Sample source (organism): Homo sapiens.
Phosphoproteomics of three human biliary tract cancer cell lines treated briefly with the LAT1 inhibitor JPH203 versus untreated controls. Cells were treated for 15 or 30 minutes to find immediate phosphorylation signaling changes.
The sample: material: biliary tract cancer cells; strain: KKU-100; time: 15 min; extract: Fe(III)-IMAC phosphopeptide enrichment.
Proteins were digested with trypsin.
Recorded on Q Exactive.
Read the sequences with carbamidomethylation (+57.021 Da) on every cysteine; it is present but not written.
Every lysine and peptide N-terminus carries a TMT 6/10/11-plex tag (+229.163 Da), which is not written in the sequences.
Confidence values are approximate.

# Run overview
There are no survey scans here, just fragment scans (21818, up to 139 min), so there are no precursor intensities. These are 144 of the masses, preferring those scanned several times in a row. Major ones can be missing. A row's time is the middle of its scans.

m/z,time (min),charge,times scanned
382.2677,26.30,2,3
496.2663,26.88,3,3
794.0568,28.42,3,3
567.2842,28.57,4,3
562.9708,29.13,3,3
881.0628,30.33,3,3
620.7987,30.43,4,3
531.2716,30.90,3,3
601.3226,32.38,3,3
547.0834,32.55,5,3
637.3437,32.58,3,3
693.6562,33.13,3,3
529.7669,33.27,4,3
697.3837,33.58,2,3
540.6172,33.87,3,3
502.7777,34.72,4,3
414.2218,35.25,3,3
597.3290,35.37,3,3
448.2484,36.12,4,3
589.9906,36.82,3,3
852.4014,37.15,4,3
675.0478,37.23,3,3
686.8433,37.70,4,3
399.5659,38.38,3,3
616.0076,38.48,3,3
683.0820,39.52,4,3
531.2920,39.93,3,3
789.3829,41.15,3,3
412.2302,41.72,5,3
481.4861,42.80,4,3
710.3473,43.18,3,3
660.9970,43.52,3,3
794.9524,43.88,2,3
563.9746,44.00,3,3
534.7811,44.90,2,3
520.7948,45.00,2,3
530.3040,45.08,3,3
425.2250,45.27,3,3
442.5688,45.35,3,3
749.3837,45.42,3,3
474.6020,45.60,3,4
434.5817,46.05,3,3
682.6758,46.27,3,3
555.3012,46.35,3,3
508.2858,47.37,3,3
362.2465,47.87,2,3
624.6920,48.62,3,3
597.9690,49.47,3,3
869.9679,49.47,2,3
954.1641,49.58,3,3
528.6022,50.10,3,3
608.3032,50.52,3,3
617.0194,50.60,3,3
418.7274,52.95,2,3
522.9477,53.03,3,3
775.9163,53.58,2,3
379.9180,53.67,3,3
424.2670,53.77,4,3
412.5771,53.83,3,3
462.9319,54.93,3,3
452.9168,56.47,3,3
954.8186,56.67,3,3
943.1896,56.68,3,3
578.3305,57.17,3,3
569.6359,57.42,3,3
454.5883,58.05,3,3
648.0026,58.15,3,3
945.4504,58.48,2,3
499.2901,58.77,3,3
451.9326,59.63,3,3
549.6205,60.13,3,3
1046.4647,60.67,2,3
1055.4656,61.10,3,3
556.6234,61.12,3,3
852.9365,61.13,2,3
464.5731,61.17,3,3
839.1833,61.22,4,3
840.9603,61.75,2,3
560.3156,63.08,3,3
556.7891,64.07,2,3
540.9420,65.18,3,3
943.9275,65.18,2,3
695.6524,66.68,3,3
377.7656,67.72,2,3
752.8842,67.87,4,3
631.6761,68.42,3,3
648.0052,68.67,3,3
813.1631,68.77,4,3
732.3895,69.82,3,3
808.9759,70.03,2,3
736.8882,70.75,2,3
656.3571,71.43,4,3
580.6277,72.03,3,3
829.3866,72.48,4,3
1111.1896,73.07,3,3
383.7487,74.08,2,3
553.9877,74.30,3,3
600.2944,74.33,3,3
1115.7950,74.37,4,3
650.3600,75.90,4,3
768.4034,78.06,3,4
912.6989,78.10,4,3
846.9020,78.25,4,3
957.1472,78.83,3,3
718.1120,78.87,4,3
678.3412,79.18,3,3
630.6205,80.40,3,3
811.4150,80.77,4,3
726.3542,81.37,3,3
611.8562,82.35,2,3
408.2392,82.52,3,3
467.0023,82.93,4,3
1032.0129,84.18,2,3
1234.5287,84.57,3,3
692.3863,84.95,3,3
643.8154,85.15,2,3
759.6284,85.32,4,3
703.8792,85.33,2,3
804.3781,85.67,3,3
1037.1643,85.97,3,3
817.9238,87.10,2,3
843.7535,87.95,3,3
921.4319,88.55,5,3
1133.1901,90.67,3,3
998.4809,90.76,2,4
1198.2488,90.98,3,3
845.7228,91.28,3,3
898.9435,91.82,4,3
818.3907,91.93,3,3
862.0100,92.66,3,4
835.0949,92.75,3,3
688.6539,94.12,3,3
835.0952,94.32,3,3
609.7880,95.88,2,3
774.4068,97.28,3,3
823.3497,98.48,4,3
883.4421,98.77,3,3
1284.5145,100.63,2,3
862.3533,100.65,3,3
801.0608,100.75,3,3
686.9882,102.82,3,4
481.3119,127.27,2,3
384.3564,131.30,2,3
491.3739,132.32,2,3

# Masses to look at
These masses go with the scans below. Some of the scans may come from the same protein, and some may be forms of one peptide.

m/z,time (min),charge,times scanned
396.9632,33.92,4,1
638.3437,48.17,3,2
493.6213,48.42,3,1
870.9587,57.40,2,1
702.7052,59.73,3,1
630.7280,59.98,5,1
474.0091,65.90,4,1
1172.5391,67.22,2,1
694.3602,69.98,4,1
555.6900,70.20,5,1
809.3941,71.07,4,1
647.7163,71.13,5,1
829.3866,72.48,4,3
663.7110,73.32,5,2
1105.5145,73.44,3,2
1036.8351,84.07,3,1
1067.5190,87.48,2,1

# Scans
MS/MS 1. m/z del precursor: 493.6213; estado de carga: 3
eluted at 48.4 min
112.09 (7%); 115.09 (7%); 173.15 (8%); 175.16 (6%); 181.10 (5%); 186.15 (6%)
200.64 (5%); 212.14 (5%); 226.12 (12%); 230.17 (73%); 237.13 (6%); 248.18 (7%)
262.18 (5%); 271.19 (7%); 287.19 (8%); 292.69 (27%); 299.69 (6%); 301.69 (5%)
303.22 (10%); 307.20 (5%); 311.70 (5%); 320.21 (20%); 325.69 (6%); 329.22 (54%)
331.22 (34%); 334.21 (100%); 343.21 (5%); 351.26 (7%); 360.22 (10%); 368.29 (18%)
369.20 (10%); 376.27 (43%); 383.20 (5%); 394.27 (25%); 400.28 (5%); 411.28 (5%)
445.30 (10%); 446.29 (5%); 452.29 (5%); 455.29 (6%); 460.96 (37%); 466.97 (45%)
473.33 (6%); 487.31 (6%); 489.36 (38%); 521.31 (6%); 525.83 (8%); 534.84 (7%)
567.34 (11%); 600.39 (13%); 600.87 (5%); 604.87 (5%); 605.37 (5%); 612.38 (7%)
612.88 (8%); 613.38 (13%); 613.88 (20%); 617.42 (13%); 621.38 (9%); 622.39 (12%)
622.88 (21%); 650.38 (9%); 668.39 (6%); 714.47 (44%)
Suggested sequence: TPRT[Phospho]PQLK
Assignment confidence: secure, 99%
Alternative assignments: none in contention
From: La-related protein 1 (LARP1, Q6PKG0)
Peaks accounted for:
334.21	b4-H3PO4++
230.17	tag ion
714.47	y4
376.27	y1
489.36	y2
460.96	precursor-H3PO4+++
331.22	b1
292.69	b3++
600.39	y3-NH3
617.42	y3
226.12	internal PQ
567.34	b3-NH3
303.22	a1
525.83	y7-H3PO4++
112.09	immonium R-NH3
383.20	b4++
400.28	a2

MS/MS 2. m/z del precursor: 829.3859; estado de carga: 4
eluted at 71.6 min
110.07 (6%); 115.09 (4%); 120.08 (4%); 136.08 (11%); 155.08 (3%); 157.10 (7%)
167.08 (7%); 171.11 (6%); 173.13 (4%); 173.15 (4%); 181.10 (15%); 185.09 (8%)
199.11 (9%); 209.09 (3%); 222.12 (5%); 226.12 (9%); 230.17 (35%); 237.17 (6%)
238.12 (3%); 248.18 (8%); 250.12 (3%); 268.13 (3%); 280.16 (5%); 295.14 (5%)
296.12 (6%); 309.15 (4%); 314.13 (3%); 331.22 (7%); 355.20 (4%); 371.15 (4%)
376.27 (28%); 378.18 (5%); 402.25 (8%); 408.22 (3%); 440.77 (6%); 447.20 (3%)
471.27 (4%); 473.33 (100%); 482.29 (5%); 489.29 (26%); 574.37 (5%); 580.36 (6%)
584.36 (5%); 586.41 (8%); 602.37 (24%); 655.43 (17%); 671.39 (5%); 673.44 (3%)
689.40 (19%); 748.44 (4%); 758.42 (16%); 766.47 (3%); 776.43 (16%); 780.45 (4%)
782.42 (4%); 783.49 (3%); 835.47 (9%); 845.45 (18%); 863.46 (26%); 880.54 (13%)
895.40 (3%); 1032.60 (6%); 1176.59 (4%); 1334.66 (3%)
Suggested sequence: TASISSSPSEGTPTVGSYGCT[Phospho]PQS[Phospho]LPK
Assignment confidence: uncertain, 45%
Alternative assignments: TASISSSPSEGTPTVGS[Phospho]YGCTPQS[Phospho]LPK - outside chance, 20%; TASISSSPSEGTPTVGSY[Phospho]GCTPQS[Phospho]LPK - outside chance, 15%; TASISSSPSEGTPT[Phospho]VGSYGCTPQS[Phospho]LPK - outside chance, 10%
Too few site-determining ions to place the modification firmly.
From: La-related protein 1 (LARP1, Q6PKG0)
Fragments explained for the leading candidate:
473.33	y2
230.17	tag ion
376.27	y1
489.29	b3
863.46	b7
602.37	b4
689.40	b5
845.45	b7-H2O
655.43	y4-H3PO4
776.43	b6
758.42	b6-H2O
181.10	internal TP-H2O
880.54	y6-H3PO4
136.08	immonium Y
199.11	internal TP
226.12	internal PQ
835.47	a7
402.25	b2
586.41	y3
185.09	internal SP
167.08	internal SP-H2O
331.22	b1
157.10	internal VG
171.11	internal TP-CO
296.12	internal PSE-H2O
440.77	y6-H3PO4++
237.17	y2++
574.37	a4
584.36	b4-H2O
671.39	b5-H2O
471.27	b3-H2O
371.15	internal PSEG
355.20	internal PTVG
748.44	a6
1176.59	b10
1334.66	b12
783.49	y5-H3PO4
314.13	internal PSE

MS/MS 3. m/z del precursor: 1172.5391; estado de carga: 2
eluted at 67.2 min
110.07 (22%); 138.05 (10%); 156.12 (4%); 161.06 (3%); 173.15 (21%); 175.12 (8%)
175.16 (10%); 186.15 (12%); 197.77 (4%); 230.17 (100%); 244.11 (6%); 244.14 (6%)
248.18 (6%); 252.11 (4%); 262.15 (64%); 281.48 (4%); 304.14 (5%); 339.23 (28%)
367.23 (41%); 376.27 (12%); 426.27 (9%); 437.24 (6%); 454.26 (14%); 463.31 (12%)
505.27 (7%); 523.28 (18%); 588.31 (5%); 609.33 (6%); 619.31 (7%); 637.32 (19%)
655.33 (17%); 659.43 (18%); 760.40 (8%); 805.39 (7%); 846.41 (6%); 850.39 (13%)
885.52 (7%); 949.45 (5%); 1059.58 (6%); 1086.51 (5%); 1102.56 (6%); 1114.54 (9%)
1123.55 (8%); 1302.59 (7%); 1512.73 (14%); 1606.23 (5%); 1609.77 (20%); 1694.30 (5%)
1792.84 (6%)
Suggested sequence: HSS[Phospho]NPPLESHVGWVMDSR
Assignment confidence: secure, 98%
Alternative assignments: none in contention
From: La-related protein 1 (LARP1, Q6PKG0)
Peaks accounted for:
230.17	tag ion
262.15	y2
367.23	b1
339.23	a1
110.07	immonium H
1609.77	y14
637.32	b4-H3PO4
523.28	b3-H3PO4
454.26	b2
1512.73	y13
850.39	y7
426.27	a2
175.12	y1
1123.55	precursor-H3PO4++
1302.59	y11
805.39	y14++
1792.84	y16-H3PO4
244.11	internal GW
244.14	y2-H2O
437.24	internal PPLE
949.45	y8
1086.51	y9

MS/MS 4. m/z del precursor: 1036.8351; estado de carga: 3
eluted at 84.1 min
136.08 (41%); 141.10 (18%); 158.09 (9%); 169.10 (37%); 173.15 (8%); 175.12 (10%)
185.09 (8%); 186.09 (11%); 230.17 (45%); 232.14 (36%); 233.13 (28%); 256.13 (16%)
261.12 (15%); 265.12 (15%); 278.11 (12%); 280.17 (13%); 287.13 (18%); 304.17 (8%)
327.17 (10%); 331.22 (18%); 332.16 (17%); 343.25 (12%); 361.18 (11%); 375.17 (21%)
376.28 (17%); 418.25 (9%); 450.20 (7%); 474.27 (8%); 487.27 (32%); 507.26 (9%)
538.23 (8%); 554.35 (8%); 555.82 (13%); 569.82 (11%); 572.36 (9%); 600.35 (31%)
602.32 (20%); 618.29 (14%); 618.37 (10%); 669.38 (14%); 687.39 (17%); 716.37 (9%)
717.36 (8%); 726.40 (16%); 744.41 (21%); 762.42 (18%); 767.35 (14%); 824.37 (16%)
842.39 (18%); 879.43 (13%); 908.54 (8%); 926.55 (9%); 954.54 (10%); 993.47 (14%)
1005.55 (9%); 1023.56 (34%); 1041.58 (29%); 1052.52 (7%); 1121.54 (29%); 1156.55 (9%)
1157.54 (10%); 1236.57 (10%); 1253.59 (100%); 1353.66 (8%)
Suggested sequence: TSS[Phospho]ISGPLSPAYTGQVPYNYNQLEGR
Assignment confidence: favoured, 75%
Alternative assignments: TSSIS[Phospho]GPLSPAYTGQVPYNYNQLEGR - outside chance, 20%
Too few site-determining ions to place the modification firmly.
From: Isoform 2 of Spectrin beta chain, non-erythrocytic 1 (SPTBN1, Q01082-3)
Fragments explained for the leading candidate:
1253.59	y10
230.17	tag ion
136.08	immonium Y
169.10	internal PA
232.14	y2
487.27	b3-H3PO4
600.35	b4-H3PO4
1121.54	b9-H2O
1041.58	b9-H3PO4
233.13	internal PY-CO
375.17	internal PYN
744.41	b6-H3PO4
602.32	y5
842.39	b6
141.10	internal PA-CO
287.13	internal TGQ
331.22	b1
332.16	internal PAY
687.39	b5-H3PO4
256.13	internal SPA
824.37	b6-H2O
261.12	internal PY
265.12	internal YT
618.29	y10-H2O++
993.47	y8
767.35	b5-H2O
879.43	y7
278.11	internal YN
186.09	internal GQ
361.18	y3
954.54	b8-H3PO4
1236.57	y10-NH3
175.12	y1
1157.54	y9 isotope
716.37	y6
418.25	b2
1156.55	y9
158.09	y1-NH3
538.23	internal PYNY
185.09	internal SP
474.27	y4
1052.52	b8
450.20	internal YTGQ

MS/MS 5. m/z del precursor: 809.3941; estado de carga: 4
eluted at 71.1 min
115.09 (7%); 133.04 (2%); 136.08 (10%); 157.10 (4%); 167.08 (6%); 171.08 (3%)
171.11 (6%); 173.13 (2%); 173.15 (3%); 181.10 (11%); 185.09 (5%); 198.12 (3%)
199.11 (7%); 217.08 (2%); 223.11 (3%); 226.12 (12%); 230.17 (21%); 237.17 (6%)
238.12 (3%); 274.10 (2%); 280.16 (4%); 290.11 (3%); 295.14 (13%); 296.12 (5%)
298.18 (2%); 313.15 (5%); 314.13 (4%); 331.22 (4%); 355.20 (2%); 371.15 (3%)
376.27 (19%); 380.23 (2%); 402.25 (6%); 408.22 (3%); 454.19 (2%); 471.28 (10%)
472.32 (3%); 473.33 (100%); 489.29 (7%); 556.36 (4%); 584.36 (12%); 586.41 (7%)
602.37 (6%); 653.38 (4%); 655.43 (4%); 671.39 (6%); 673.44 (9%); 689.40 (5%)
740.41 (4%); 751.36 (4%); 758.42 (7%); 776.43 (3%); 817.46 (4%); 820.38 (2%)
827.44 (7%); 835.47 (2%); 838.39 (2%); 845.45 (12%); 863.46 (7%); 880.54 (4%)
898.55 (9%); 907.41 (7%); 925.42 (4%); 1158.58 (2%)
Suggested sequence: TASISSS[Phospho]PSEGTPTVGSYGCTPQSLPK
Assignment confidence: outside chance, 25%
Alternative assignments: TASISSSPSEGT[Phospho]PTVGSYGCTPQSLPK - outside chance, 25%; TASISSSPSEGTPTVGSYGCT[Phospho]PQSLPK - outside chance, 20%; TASISSSPS[Phospho]EGTPTVGSYGCTPQSLPK - outside chance, 10%
Too few site-determining ions to place the modification firmly.
From: La-related protein 1 (LARP1, Q6PKG0), if the peptide is right
Fragments explained for the leading candidate:
473.33	y2
230.17	tag ion
376.27	y1
295.14	internal PQS-H2O
584.36	b4-H2O
226.12	internal PQ
845.45	b7-H3PO4
181.10	internal TP-H2O
471.28	b3-H2O
136.08	immonium Y
673.44	y4
898.55	y6
489.29	b3
199.11	internal TP
586.41	y3
758.42	b6-H2O
237.17	y2++
402.25	b2
602.37	b4
167.08	internal PS-H2O
671.39	b5-H2O
171.11	internal TP-CO
296.12	internal PSE-H2O
313.15	internal PQS
185.09	internal PS
689.40	b5
331.22	b1
880.54	y6-H2O
655.43	y4-H2O
280.16	internal PTV-H2O
925.42	b7-H2O
157.10	internal VG
314.13	internal PSE
371.15	internal PSEG
198.12	internal PQ-CO
776.43	b6
298.18	internal PTV
1158.58	b10-H3PO4
217.08	internal SE
133.04	immonium C(cam)
274.10	internal SEG
355.20	internal PTVG

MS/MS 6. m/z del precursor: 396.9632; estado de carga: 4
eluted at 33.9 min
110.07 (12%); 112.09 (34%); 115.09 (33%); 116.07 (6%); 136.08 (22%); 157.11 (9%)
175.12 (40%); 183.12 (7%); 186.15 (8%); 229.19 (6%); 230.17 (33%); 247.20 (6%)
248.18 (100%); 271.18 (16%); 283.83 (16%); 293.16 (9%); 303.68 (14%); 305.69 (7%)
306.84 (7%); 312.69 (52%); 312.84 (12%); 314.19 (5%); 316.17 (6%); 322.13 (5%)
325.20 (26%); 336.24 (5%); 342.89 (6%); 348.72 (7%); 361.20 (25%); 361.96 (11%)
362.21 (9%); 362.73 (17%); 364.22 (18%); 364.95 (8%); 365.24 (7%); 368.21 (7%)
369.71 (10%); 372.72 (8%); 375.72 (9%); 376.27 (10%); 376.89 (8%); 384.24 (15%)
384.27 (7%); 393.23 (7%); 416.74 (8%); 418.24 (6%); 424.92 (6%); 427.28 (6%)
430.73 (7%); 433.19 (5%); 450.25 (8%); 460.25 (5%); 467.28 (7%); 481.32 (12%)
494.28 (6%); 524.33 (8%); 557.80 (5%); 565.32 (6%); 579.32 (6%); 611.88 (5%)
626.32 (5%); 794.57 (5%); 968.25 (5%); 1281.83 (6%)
Suggested sequence: no peptide assigned

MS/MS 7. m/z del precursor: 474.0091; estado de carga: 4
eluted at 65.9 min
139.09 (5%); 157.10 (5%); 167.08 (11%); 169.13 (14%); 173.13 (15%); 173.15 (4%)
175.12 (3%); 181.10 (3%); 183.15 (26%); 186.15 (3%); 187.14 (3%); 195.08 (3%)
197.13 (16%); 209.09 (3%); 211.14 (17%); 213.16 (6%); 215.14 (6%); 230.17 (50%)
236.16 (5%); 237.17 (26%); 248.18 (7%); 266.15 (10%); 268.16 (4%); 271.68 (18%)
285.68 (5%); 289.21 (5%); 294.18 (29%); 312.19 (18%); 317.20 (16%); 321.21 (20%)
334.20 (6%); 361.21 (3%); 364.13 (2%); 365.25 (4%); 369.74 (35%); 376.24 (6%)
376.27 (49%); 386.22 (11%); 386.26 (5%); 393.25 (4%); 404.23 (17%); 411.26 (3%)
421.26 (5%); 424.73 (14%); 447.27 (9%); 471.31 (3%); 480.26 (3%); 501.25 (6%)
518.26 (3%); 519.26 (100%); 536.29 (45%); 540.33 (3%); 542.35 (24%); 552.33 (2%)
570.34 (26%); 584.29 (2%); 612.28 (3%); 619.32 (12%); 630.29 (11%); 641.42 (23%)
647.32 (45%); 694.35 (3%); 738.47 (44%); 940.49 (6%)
Suggested sequence: SSDQPLTVPVS[Phospho]PK
Assignment confidence: secure, 99%
Alternative assignments: none in contention
From: Targeting protein for Xklp2 (TPX2, Q9ULW0)
Peaks accounted for:
519.26	b3
230.17	tag ion
376.27	y1
647.32	b4
738.47	y5-H3PO4
369.74	y5-H3PO4++
294.18	internal PLT-H2O
183.15	internal PL-CO
237.17	y2++
542.35	y3-H3PO4
641.42	y4-H3PO4
321.21	y4-H3PO4++
312.19	internal PLT
271.68	y3-H3PO4++
211.14	internal PL
404.23	b2
197.13	internal VP
317.20	b1
169.13	internal VP-CO
619.32	a4
630.29	b4-NH3
386.22	b2-H2O
940.49	b7-H2O
376.24	a2
215.14	internal LT
501.25	b3-H2O
289.21	a1
411.26	internal PLTV
187.14	internal LT-CO
364.13	internal PVS[Phospho]

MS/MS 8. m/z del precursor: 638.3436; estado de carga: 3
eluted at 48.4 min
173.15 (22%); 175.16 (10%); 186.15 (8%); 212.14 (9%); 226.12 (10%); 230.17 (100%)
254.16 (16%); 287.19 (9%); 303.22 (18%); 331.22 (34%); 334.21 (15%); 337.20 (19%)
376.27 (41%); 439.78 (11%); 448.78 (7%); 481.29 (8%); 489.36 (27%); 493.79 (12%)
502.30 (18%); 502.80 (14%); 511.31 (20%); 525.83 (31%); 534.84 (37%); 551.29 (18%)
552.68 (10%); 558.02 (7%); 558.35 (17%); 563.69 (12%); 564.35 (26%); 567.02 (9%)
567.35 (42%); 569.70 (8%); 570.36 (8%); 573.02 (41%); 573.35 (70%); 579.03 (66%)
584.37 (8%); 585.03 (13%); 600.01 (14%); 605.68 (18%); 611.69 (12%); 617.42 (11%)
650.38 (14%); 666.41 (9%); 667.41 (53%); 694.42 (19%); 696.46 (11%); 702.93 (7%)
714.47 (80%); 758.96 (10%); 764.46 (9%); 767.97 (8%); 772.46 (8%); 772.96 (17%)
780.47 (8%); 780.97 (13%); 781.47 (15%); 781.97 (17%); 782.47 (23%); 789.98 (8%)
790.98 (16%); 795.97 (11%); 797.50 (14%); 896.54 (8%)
Relative to scan 1, this peptide measures about 434.17 Da heavier. The peaks in common include scan 1's b1, y1, y2, y3 and y4.
Suggested sequence: TPRT[Phospho]PRT[Phospho]PQLK
Assignment confidence: secure, 99%
Alternative assignments: none in contention
From: La-related protein 1 (LARP1, Q6PKG0)
Peaks accounted for:
230.17	tag ion
714.47	y4
667.41	b4-H3PO4
567.35	b3-NH3
376.27	y1
331.22	b1
525.83	y7-H3PO4++
489.36	y2
605.68	precursor-H3PO4+++
303.22	a1
551.29	b7-H3PO4++
334.21	b4-H3PO4++
797.50	y5-H3PO4
696.46	y4-H2O
617.42	y3
764.46	b5-H3PO4
584.37	b3

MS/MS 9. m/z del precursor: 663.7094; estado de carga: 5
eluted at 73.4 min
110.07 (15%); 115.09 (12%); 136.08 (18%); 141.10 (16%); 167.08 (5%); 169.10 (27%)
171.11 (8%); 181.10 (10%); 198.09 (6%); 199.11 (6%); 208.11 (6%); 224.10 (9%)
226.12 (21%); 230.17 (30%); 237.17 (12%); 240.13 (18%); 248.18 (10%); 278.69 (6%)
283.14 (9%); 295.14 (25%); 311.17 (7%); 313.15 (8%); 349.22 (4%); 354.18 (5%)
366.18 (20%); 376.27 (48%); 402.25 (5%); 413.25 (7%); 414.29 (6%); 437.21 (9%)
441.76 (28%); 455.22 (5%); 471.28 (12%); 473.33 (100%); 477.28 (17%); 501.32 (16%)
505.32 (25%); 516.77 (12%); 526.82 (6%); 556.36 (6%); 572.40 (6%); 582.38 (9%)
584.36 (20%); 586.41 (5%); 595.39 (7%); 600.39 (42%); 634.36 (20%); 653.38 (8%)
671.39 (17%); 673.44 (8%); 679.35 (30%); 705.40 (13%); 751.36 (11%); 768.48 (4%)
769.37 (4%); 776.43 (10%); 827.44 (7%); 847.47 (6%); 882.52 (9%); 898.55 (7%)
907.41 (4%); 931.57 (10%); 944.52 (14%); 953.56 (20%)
Suggested sequence: TAS[Phospho]ISSS[Phospho]PSEGTPTVGSYGCTPQSLPK
Assignment confidence: uncertain, 50%
Alternative assignments: TAS[Phospho]ISS[Phospho]SPSEGTPTVGSYGCTPQSLPK - outside chance, 15%; TAS[Phospho]ISSSPSEGT[Phospho]PTVGSYGCTPQSLPK - outside chance, 5%
Too few site-determining ions to place the modification firmly.
From: La-related protein 1 (LARP1, Q6PKG0), if the peptide is right
Fragments explained for the leading candidate:
473.33	y2
376.27	y1
230.17	tag ion
295.14	internal PQS-H2O
584.36	b4-H3PO4
136.08	immonium Y
671.39	b5-H3PO4
237.17	y2++
471.28	b3-H3PO4
751.36	b5-H2O
673.44	y4
313.15	internal PQS
898.55	y6
586.41	y3
402.25	b2
769.37	b5

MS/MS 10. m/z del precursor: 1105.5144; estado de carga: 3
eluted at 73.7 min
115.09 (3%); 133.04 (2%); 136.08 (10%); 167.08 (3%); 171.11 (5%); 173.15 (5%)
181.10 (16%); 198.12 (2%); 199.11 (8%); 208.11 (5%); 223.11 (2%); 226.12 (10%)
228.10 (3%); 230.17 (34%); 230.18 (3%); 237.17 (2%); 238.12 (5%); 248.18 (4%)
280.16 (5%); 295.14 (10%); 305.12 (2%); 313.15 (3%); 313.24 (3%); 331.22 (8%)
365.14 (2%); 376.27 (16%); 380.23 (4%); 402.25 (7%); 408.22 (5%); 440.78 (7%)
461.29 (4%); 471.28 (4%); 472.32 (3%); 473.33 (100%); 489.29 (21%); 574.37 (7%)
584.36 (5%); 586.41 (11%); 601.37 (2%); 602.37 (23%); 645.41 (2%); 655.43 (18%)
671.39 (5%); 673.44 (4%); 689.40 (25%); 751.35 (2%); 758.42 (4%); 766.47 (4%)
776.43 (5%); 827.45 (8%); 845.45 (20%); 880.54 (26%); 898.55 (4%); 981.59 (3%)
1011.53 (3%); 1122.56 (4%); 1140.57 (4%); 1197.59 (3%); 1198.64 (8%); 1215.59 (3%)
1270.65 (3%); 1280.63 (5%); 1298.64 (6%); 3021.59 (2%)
Suggested sequence: TASISSS[Phospho]PSEGTPTVGSYGCT[Phospho]PQSLPK
Assignment confidence: favoured, 65%
Alternative assignments: TASISSS[Phospho]PSEGTPTVGSYGCTPQS[Phospho]LPK - outside chance, 20%
Too few site-determining ions to place the modification firmly.
From: La-related protein 1 (LARP1, Q6PKG0)
Fragments explained for the leading candidate:
473.33	y2
230.17	tag ion
880.54	y6-H2O
689.40	b5
602.37	b4
489.29	b3
845.45	b7-H3PO4
655.43	y4-H2O
181.10	internal TP-H2O
376.27	y1
586.41	y3
226.12	internal PQ
136.08	immonium Y
295.14	internal PQS-H2O
331.22	b1
199.11	internal TP
1198.64	y9-H3PO4
402.25	b2
574.37	a4
440.78	y6-H2O++
171.11	internal TP-CO
584.36	b4-H2O
671.39	b5-H2O
776.43	b6
471.28	b3-H2O
673.44	y4
898.55	y6
461.29	a3
758.42	b6-H2O
981.59	y7-H3PO4
313.15	internal PQS
237.17	y2++
365.14	internal GSYG
133.04	immonium C(cam)
198.12	internal PQ-CO

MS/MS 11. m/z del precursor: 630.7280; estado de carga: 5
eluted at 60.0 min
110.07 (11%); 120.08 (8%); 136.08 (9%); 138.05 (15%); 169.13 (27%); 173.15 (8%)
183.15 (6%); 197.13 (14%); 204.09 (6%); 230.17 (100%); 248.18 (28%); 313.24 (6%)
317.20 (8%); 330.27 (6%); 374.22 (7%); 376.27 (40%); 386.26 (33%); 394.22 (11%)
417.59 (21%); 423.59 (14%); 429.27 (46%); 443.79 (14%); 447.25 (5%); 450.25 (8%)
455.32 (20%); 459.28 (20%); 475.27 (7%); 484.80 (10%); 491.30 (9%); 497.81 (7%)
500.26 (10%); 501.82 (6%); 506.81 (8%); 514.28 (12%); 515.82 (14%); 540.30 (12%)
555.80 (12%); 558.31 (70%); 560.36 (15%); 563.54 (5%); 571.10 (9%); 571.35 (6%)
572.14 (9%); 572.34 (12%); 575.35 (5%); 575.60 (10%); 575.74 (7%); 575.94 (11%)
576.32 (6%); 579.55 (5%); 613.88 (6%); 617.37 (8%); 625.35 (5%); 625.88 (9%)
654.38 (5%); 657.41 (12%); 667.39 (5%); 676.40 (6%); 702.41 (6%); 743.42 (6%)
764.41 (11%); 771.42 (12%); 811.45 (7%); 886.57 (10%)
Suggested sequence: SGTTPKPVINS[Phospho]T[Phospho]PGRT[Phospho]PLRDK
Assignment confidence: uncertain, 40%
Alternative assignments: SGTT[Phospho]PKPVINS[Phospho]TPGRT[Phospho]PLRDK - outside chance, 35%; SGTT[Phospho]PKPVINST[Phospho]PGRT[Phospho]PLRDK - outside chance, 20%
Too few site-determining ions to place the modification firmly.
From: Cell division cycle 5-like protein (CDC5L, Q99459)
Fragments explained for the leading candidate:
230.17	tag ion
558.31	b4-H2O
429.27	y5++
376.27	y1
515.82	b6++
657.41	internal TTPK
491.30	y2
625.88	y9-H3PO4++
506.81	b6-H2O++
317.20	b1
450.25	y9+++
374.22	b2
475.27	b3
576.32	b4
613.88	b8++

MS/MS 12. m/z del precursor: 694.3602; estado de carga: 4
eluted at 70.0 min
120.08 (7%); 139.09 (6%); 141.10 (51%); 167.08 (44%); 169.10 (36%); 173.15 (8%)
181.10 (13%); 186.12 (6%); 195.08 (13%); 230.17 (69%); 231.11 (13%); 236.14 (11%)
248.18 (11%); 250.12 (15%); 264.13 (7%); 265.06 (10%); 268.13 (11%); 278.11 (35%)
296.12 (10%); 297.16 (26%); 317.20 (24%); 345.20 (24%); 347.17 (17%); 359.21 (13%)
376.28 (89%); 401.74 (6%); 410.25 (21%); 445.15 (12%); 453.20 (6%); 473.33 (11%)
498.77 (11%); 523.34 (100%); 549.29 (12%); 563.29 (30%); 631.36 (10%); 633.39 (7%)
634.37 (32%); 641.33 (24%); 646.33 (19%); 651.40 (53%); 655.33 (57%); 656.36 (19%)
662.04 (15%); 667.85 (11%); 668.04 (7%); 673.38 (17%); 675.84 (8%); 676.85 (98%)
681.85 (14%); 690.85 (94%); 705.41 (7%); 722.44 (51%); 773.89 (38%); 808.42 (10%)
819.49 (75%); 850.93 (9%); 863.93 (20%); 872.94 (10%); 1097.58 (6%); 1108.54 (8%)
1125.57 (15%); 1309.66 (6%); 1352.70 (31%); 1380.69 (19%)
Suggested sequence: EASRPPEEPSAPS[Phospho]PTLPAQFK
Assignment confidence: secure, 98%
Alternative assignments: none in contention
From: Negative elongation factor A (NELFA, Q9H3P2)
Peaks accounted for:
523.34	y2
690.85	b11++
376.28	y1
819.49	y5
230.17	tag ion
655.33	b10++
651.40	y3
722.44	y4
141.10	internal AP-CO
773.89	b13-H3PO4++
169.10	internal AP
634.37	y3-NH3
1352.70	a11
563.29	b8++
297.16	internal PAQ
410.25	y5++
656.36	b4-NH3
1380.69	b11
646.33	b10-H2O++
673.38	b4
347.17	internal AQF
1125.57	b8
681.85	b11-H2O++
359.21	b1
498.77	b7++
872.94	b15-H3PO4++
265.06	internal PS[Phospho]
1108.54	b8-NH3
120.08	immonium F
633.39	y3-H2O
705.41	y4-NH3
1309.66	b10
1097.58	a8
453.20	internal PPEE
401.74	y5-NH3++

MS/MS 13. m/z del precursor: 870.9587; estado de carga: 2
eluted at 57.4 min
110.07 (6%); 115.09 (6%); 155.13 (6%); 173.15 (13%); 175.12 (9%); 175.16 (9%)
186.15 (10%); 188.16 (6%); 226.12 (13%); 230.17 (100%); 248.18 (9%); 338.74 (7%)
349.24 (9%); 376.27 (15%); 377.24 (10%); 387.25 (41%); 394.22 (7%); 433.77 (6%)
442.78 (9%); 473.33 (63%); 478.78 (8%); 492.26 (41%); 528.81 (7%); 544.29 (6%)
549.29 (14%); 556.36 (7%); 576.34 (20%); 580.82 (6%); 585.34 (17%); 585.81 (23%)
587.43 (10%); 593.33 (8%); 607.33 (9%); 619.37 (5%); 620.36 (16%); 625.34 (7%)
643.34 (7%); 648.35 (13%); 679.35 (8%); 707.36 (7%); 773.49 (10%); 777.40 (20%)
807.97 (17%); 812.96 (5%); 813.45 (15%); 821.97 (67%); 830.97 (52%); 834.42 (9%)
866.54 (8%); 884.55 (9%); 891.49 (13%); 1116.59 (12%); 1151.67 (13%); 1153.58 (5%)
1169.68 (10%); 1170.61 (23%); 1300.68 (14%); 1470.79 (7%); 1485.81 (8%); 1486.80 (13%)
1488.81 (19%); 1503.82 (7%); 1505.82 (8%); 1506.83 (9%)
Suggested sequence: FDGVEGPRT[Phospho]PK
Assignment confidence: secure, 99%
Alternative assignments: none in contention
From: La-related protein 1 (LARP1, Q6PKG0)
Peaks accounted for:
230.17	tag ion
821.97	precursor-H3PO4++
473.33	y2
492.26	b2
1170.61	b9-H3PO4
585.81	b9-H3PO4++
777.40	b5
576.34	y9-H3PO4++
620.36	a4
376.27	y1
549.29	b3
648.35	b4
1151.67	y9-H3PO4
377.24	b1
834.42	b6
349.24	a1
866.54	y6-H3PO4
556.36	y3-H3PO4
544.29	b8++
433.77	y6-H3PO4++

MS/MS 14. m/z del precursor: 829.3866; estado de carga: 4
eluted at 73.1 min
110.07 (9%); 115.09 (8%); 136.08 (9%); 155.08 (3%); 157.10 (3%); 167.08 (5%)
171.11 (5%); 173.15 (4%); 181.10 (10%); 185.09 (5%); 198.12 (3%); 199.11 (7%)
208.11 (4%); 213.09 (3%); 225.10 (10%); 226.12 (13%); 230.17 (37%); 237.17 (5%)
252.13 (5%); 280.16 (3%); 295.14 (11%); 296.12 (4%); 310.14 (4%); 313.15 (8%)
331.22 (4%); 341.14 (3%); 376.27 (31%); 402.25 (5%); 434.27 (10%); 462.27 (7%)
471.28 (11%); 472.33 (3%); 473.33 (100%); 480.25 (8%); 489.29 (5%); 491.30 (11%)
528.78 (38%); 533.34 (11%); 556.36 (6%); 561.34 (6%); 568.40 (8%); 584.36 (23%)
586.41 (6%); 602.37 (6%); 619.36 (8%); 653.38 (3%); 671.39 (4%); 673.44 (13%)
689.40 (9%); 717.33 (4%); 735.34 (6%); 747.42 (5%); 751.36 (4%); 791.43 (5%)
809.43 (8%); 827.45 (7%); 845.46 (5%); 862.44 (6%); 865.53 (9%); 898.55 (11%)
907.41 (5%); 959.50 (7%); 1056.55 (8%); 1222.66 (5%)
Suggested sequence: TASISSS[Phospho]PSEGTPTVGSYGCT[Phospho]PQSLPK
Assignment confidence: outside chance, 30%
Alternative assignments: TASISS[Phospho]SPSEGTPTVGSYGCT[Phospho]PQSLPK - outside chance, 20%; TASISSS[Phospho]PSEGT[Phospho]PTVGSYGCTPQSLPK - outside chance, 10%; TASISS[Phospho]SPSEGT[Phospho]PTVGSYGCTPQSLPK - outside chance, 5%
Too few site-determining ions to place the modification firmly.
From: La-related protein 1 (LARP1, Q6PKG0), if the peptide is right
Fragments explained for the leading candidate:
473.33	y2
230.17	tag ion
376.27	y1
584.36	b4-H2O
673.44	y4
226.12	internal PQ
898.55	y6
295.14	internal PQS-H2O
471.28	b3-H2O
491.30	y7-H3PO4++
181.10	internal TP-H2O
689.40	b5
136.08	immonium Y
568.40	y3-H2O
313.15	internal PQS
199.11	internal TP
602.37	b4
586.41	y3
845.46	b7-H3PO4
489.29	b3
171.11	internal TP-CO
167.08	internal PS-H2O
185.09	internal PS
402.25	b2
237.17	y2++
671.39	b5-H2O
331.22	b1
198.12	internal PQ-CO
157.10	internal VG

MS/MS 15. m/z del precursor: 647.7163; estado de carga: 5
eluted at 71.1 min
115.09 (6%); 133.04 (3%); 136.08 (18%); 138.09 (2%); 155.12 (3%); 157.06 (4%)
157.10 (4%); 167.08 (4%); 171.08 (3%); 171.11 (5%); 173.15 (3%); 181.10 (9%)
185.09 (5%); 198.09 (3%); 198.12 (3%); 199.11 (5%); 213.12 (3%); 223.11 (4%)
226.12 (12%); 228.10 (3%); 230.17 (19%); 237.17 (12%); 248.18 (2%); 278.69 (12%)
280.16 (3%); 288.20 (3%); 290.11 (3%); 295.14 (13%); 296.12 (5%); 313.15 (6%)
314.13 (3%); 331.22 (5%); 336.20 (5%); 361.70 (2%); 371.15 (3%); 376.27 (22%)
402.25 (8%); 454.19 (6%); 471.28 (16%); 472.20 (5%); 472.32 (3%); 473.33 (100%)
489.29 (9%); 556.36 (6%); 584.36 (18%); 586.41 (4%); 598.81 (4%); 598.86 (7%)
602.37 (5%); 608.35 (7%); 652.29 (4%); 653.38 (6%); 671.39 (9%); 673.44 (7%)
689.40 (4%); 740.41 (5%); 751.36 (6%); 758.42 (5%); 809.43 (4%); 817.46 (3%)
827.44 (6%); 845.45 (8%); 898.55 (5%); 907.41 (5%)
Suggested sequence: TASISSS[Phospho]PSEGTPTVGSYGCTPQSLPK
Assignment confidence: outside chance, 35%
Alternative assignments: TASISS[Phospho]SPSEGTPTVGSYGCTPQSLPK - outside chance, 20%; TASISSSPSEGT[Phospho]PTVGSYGCTPQSLPK - outside chance, 10%; TASISSSPSEGTPTVGSYGCT[Phospho]PQSLPK - outside chance, 10%
Too few site-determining ions to place the modification firmly.
From: La-related protein 1 (LARP1, Q6PKG0), if the peptide is right
Fragments explained for the leading candidate:
473.33	y2
376.27	y1
230.17	tag ion
584.36	b4-H2O
136.08	immonium Y
471.28	b3-H2O
295.14	internal PQS-H2O
237.17	y2++
226.12	internal PQ
181.10	internal TP-H2O
671.39	b5-H2O
489.29	b3
845.45	b7-H3PO4
402.25	b2
673.44	y4
313.15	internal PQS
898.55	y6
602.37	b4
758.42	b6-H2O
199.11	internal TP
171.11	internal TP-CO
472.20	internal PSEGT
185.09	internal PS
331.22	b1
296.12	internal PSE-H2O
586.41	y3
167.08	internal PS-H2O
689.40	b5
157.10	internal VG
198.12	internal PQ-CO
371.15	internal PSEG
314.13	internal PSE
133.04	immonium C(cam)

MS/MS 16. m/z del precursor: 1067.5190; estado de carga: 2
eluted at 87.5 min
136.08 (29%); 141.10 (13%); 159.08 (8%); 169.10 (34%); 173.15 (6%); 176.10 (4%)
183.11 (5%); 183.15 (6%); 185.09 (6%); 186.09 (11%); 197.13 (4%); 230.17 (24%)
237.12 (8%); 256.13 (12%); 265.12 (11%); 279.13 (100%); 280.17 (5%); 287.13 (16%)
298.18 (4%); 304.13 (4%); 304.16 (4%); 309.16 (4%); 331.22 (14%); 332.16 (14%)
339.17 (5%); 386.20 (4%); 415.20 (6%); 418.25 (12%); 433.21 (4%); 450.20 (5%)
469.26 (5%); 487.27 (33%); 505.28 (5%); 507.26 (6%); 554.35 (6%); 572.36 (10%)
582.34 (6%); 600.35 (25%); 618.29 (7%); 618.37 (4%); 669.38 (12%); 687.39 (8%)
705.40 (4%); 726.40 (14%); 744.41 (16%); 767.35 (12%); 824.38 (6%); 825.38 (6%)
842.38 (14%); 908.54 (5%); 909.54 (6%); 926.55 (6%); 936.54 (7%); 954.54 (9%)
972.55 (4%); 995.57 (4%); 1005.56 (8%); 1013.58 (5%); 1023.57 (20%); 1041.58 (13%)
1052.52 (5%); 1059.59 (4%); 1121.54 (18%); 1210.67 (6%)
Suggested sequence: TSSIS[Phospho]GPLSPAYTGQVPY
Assignment confidence: probable, 85%
Alternative assignments: TSS[Phospho]ISGPLSPAYTGQVPY - outside chance, 10%
Too few site-determining ions to place the modification firmly.
From: Isoform 2 of Spectrin beta chain, non-erythrocytic 1 (SPTBN1, Q01082-3)
Fragments explained for the leading candidate:
279.13	y2
169.10	internal PA
487.27	b3-H2O
136.08	immonium Y
600.35	b4-H2O
230.17	tag ion
1121.54	b9-H2O
744.41	b6-H3PO4
287.13	internal TGQ
331.22	b1
842.38	b6
332.16	internal PAY
1041.58	b9-H3PO4
141.10	internal PA-CO
418.25	b2
767.35	b5-H2O
256.13	internal SPA
265.12	internal YT
186.09	internal GQ
954.54	b8-H3PO4
687.39	b5-H3PO4
237.12	internal YT-CO
159.08	internal TG
618.29	internal PAYTGQ
185.09	internal SP
825.38	b6-H2O isotope
824.38	b6-H2O
280.17	internal PLS-H2O
1052.52	b8
505.28	b3
450.20	internal YTGQ
197.13	internal VP
386.20	internal TGQV
618.37	b4
298.18	internal PLS
433.21	internal PAYT

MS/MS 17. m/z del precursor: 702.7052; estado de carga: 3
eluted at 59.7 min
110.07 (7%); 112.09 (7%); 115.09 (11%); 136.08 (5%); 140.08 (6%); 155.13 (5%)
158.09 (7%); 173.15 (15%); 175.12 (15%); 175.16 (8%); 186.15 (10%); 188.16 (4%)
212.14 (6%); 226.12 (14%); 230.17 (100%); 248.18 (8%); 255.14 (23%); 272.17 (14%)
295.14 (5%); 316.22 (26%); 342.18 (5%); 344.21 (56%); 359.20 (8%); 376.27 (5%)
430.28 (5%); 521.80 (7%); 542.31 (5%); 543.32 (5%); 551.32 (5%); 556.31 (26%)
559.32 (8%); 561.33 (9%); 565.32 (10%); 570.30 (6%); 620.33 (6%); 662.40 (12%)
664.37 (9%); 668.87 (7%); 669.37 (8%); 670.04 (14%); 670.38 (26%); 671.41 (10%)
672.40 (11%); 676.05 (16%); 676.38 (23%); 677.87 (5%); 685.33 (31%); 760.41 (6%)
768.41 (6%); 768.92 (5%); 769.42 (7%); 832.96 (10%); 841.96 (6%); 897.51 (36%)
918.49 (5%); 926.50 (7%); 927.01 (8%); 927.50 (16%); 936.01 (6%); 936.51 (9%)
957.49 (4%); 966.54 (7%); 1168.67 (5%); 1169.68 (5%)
Suggested sequence: NPEDKS[Phospho]PQLSLSPR
Assignment confidence: secure, 99%
Alternative assignments: none in contention
From: Protein Wiz (WIZ, O95785)
Peaks accounted for:
230.17	tag ion
344.21	b1
897.51	y8
685.33	b4
556.31	b6-H3PO4++
316.22	a1
670.38	precursor-H3PO4+++ isotope
255.14	y2-NH3
175.12	y1
670.04	precursor-H3PO4+++
226.12	internal PQ
272.17	y2
662.40	y10-H3PO4++
672.40	y6
832.96	y13-H3PO4++
669.37	b8-H3PO4++ isotope
559.32	y5
359.20	y3
668.87	b8-H3PO4++
112.09	immonium R-NH3
158.09	y1-NH3
966.54	y9-H3PO4
521.80	b5++
769.42	b10-H3PO4++ isotope
570.30	b3
542.31	a3
342.18	y3-NH3
768.92	b10-H3PO4++
957.49	b13-H2O++

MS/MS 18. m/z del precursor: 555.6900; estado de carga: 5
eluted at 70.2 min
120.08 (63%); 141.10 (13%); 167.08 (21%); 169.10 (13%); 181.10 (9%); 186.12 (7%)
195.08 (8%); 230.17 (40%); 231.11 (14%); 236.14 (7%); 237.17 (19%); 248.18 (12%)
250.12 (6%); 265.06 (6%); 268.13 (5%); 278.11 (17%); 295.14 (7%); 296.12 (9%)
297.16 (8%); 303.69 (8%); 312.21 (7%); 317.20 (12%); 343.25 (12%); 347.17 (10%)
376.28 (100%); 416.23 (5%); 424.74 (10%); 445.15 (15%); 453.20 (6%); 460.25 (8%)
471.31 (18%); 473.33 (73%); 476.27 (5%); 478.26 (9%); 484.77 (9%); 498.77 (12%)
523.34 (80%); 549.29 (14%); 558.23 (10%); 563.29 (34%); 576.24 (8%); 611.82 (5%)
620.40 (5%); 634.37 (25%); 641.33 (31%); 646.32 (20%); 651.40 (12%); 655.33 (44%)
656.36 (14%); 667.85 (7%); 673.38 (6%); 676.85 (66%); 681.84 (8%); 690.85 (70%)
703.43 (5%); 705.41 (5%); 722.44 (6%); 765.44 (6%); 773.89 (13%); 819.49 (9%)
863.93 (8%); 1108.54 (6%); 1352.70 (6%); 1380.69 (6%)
Same neutral mass as scan 12, at another charge and at about the same time. Shared peaks include that scan's b10++, b11, b11++, y1, y2, y3, y4 and y5.
Suggested sequence: EASRPPEEPSAPS[Phospho]PTLPAQFK
Assignment confidence: probable, 95%
Alternative assignments: none in contention
From: Negative elongation factor A (NELFA, Q9H3P2)
Peaks accounted for:
376.28	y1
523.34	y2
690.85	b11++
120.08	immonium F
655.33	b10++
230.17	tag ion
563.29	b8++
634.37	y3-NH3
646.32	b10-H2O++
656.36	b4-NH3
169.10	internal AP
141.10	internal AP-CO
773.89	b13-H3PO4++
498.77	b7++
651.40	y3
347.17	internal AQF
819.49	y5
681.84	b11-H2O++
297.16	internal PAQ
576.24	internal PS[Phospho]PTL
1380.69	b11
265.06	internal PS[Phospho]
722.44	y4
1108.54	b8-NH3
1352.70	a11
453.20	internal PPEE
673.38	b4
705.41	y4-NH3
611.82	b9++

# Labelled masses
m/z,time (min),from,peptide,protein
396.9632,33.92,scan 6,not assigned,-
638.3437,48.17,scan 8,TPRT[Phospho]PRT[Phospho]PQLK,LARP1
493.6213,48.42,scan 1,TPRT[Phospho]PQLK,LARP1
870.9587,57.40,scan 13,FDGVEGPRT[Phospho]PK,LARP1
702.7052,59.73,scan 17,NPEDKS[Phospho]PQLSLSPR,WIZ
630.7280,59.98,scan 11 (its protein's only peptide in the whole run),SGTTPKPVINS[Phospho]T[Phospho]PGRT[Phospho]PLRDK (site uncertain),CDC5L (rests on one peptide)
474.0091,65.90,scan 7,SSDQPLTVPVS[Phospho]PK,TPX2
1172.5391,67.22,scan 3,HSS[Phospho]NPPLESHVGWVMDSR,LARP1
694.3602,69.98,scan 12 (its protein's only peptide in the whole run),EASRPPEEPSAPS[Phospho]PTLPAQFK,NELFA (rests on one peptide)
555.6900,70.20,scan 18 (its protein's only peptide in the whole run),EASRPPEEPSAPS[Phospho]PTLPAQFK,NELFA (rests on one peptide)
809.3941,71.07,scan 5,TASISSS[Phospho]PSEGTPTVGSYGCTPQSLPK (only a guess),"LARP1, if the peptide is right"
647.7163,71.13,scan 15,TASISSS[Phospho]PSEGTPTVGSYGCTPQSLPK (only a guess),"LARP1, if the peptide is right"
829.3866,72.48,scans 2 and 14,TASISSSPSEGTPTVGSYGCT[Phospho]PQS[Phospho]LPK (site uncertain),LARP1
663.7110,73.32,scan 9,TAS[Phospho]ISSS[Phospho]PSEGTPTVGSYGCTPQSLPK (only a guess),"LARP1, if the peptide is right"
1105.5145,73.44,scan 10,TASISSS[Phospho]PSEGTPTVGSYGCT[Phospho]PQSLPK (site uncertain),LARP1
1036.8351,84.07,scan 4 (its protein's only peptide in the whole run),TSS[Phospho]ISGPLSPAYTGQVPYNYNQLEGR (site uncertain),SPTBN1 (rests on one peptide)
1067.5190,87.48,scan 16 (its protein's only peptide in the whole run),TSSIS[Phospho]GPLSPAYTGQVPY (site uncertain),SPTBN1 (rests on one peptide)

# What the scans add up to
- Scans 1, 2, 3, 8, 10 and 13: 5 peptides of La-related protein 1 (LARP1, Q6PKG0). These scans cover residues 368-378, 782-792, 822-839 and 845-871 of its 1096 residues. Scans 5, 9, 14 and 15 may belong here too.
- Scans 4 and 16: 2 peptides of Isoform 2 of Spectrin beta chain, non-erythrocytic 1 (SPTBN1, Q01082-3). These scans cover residues 6-31 of its 2155 residues.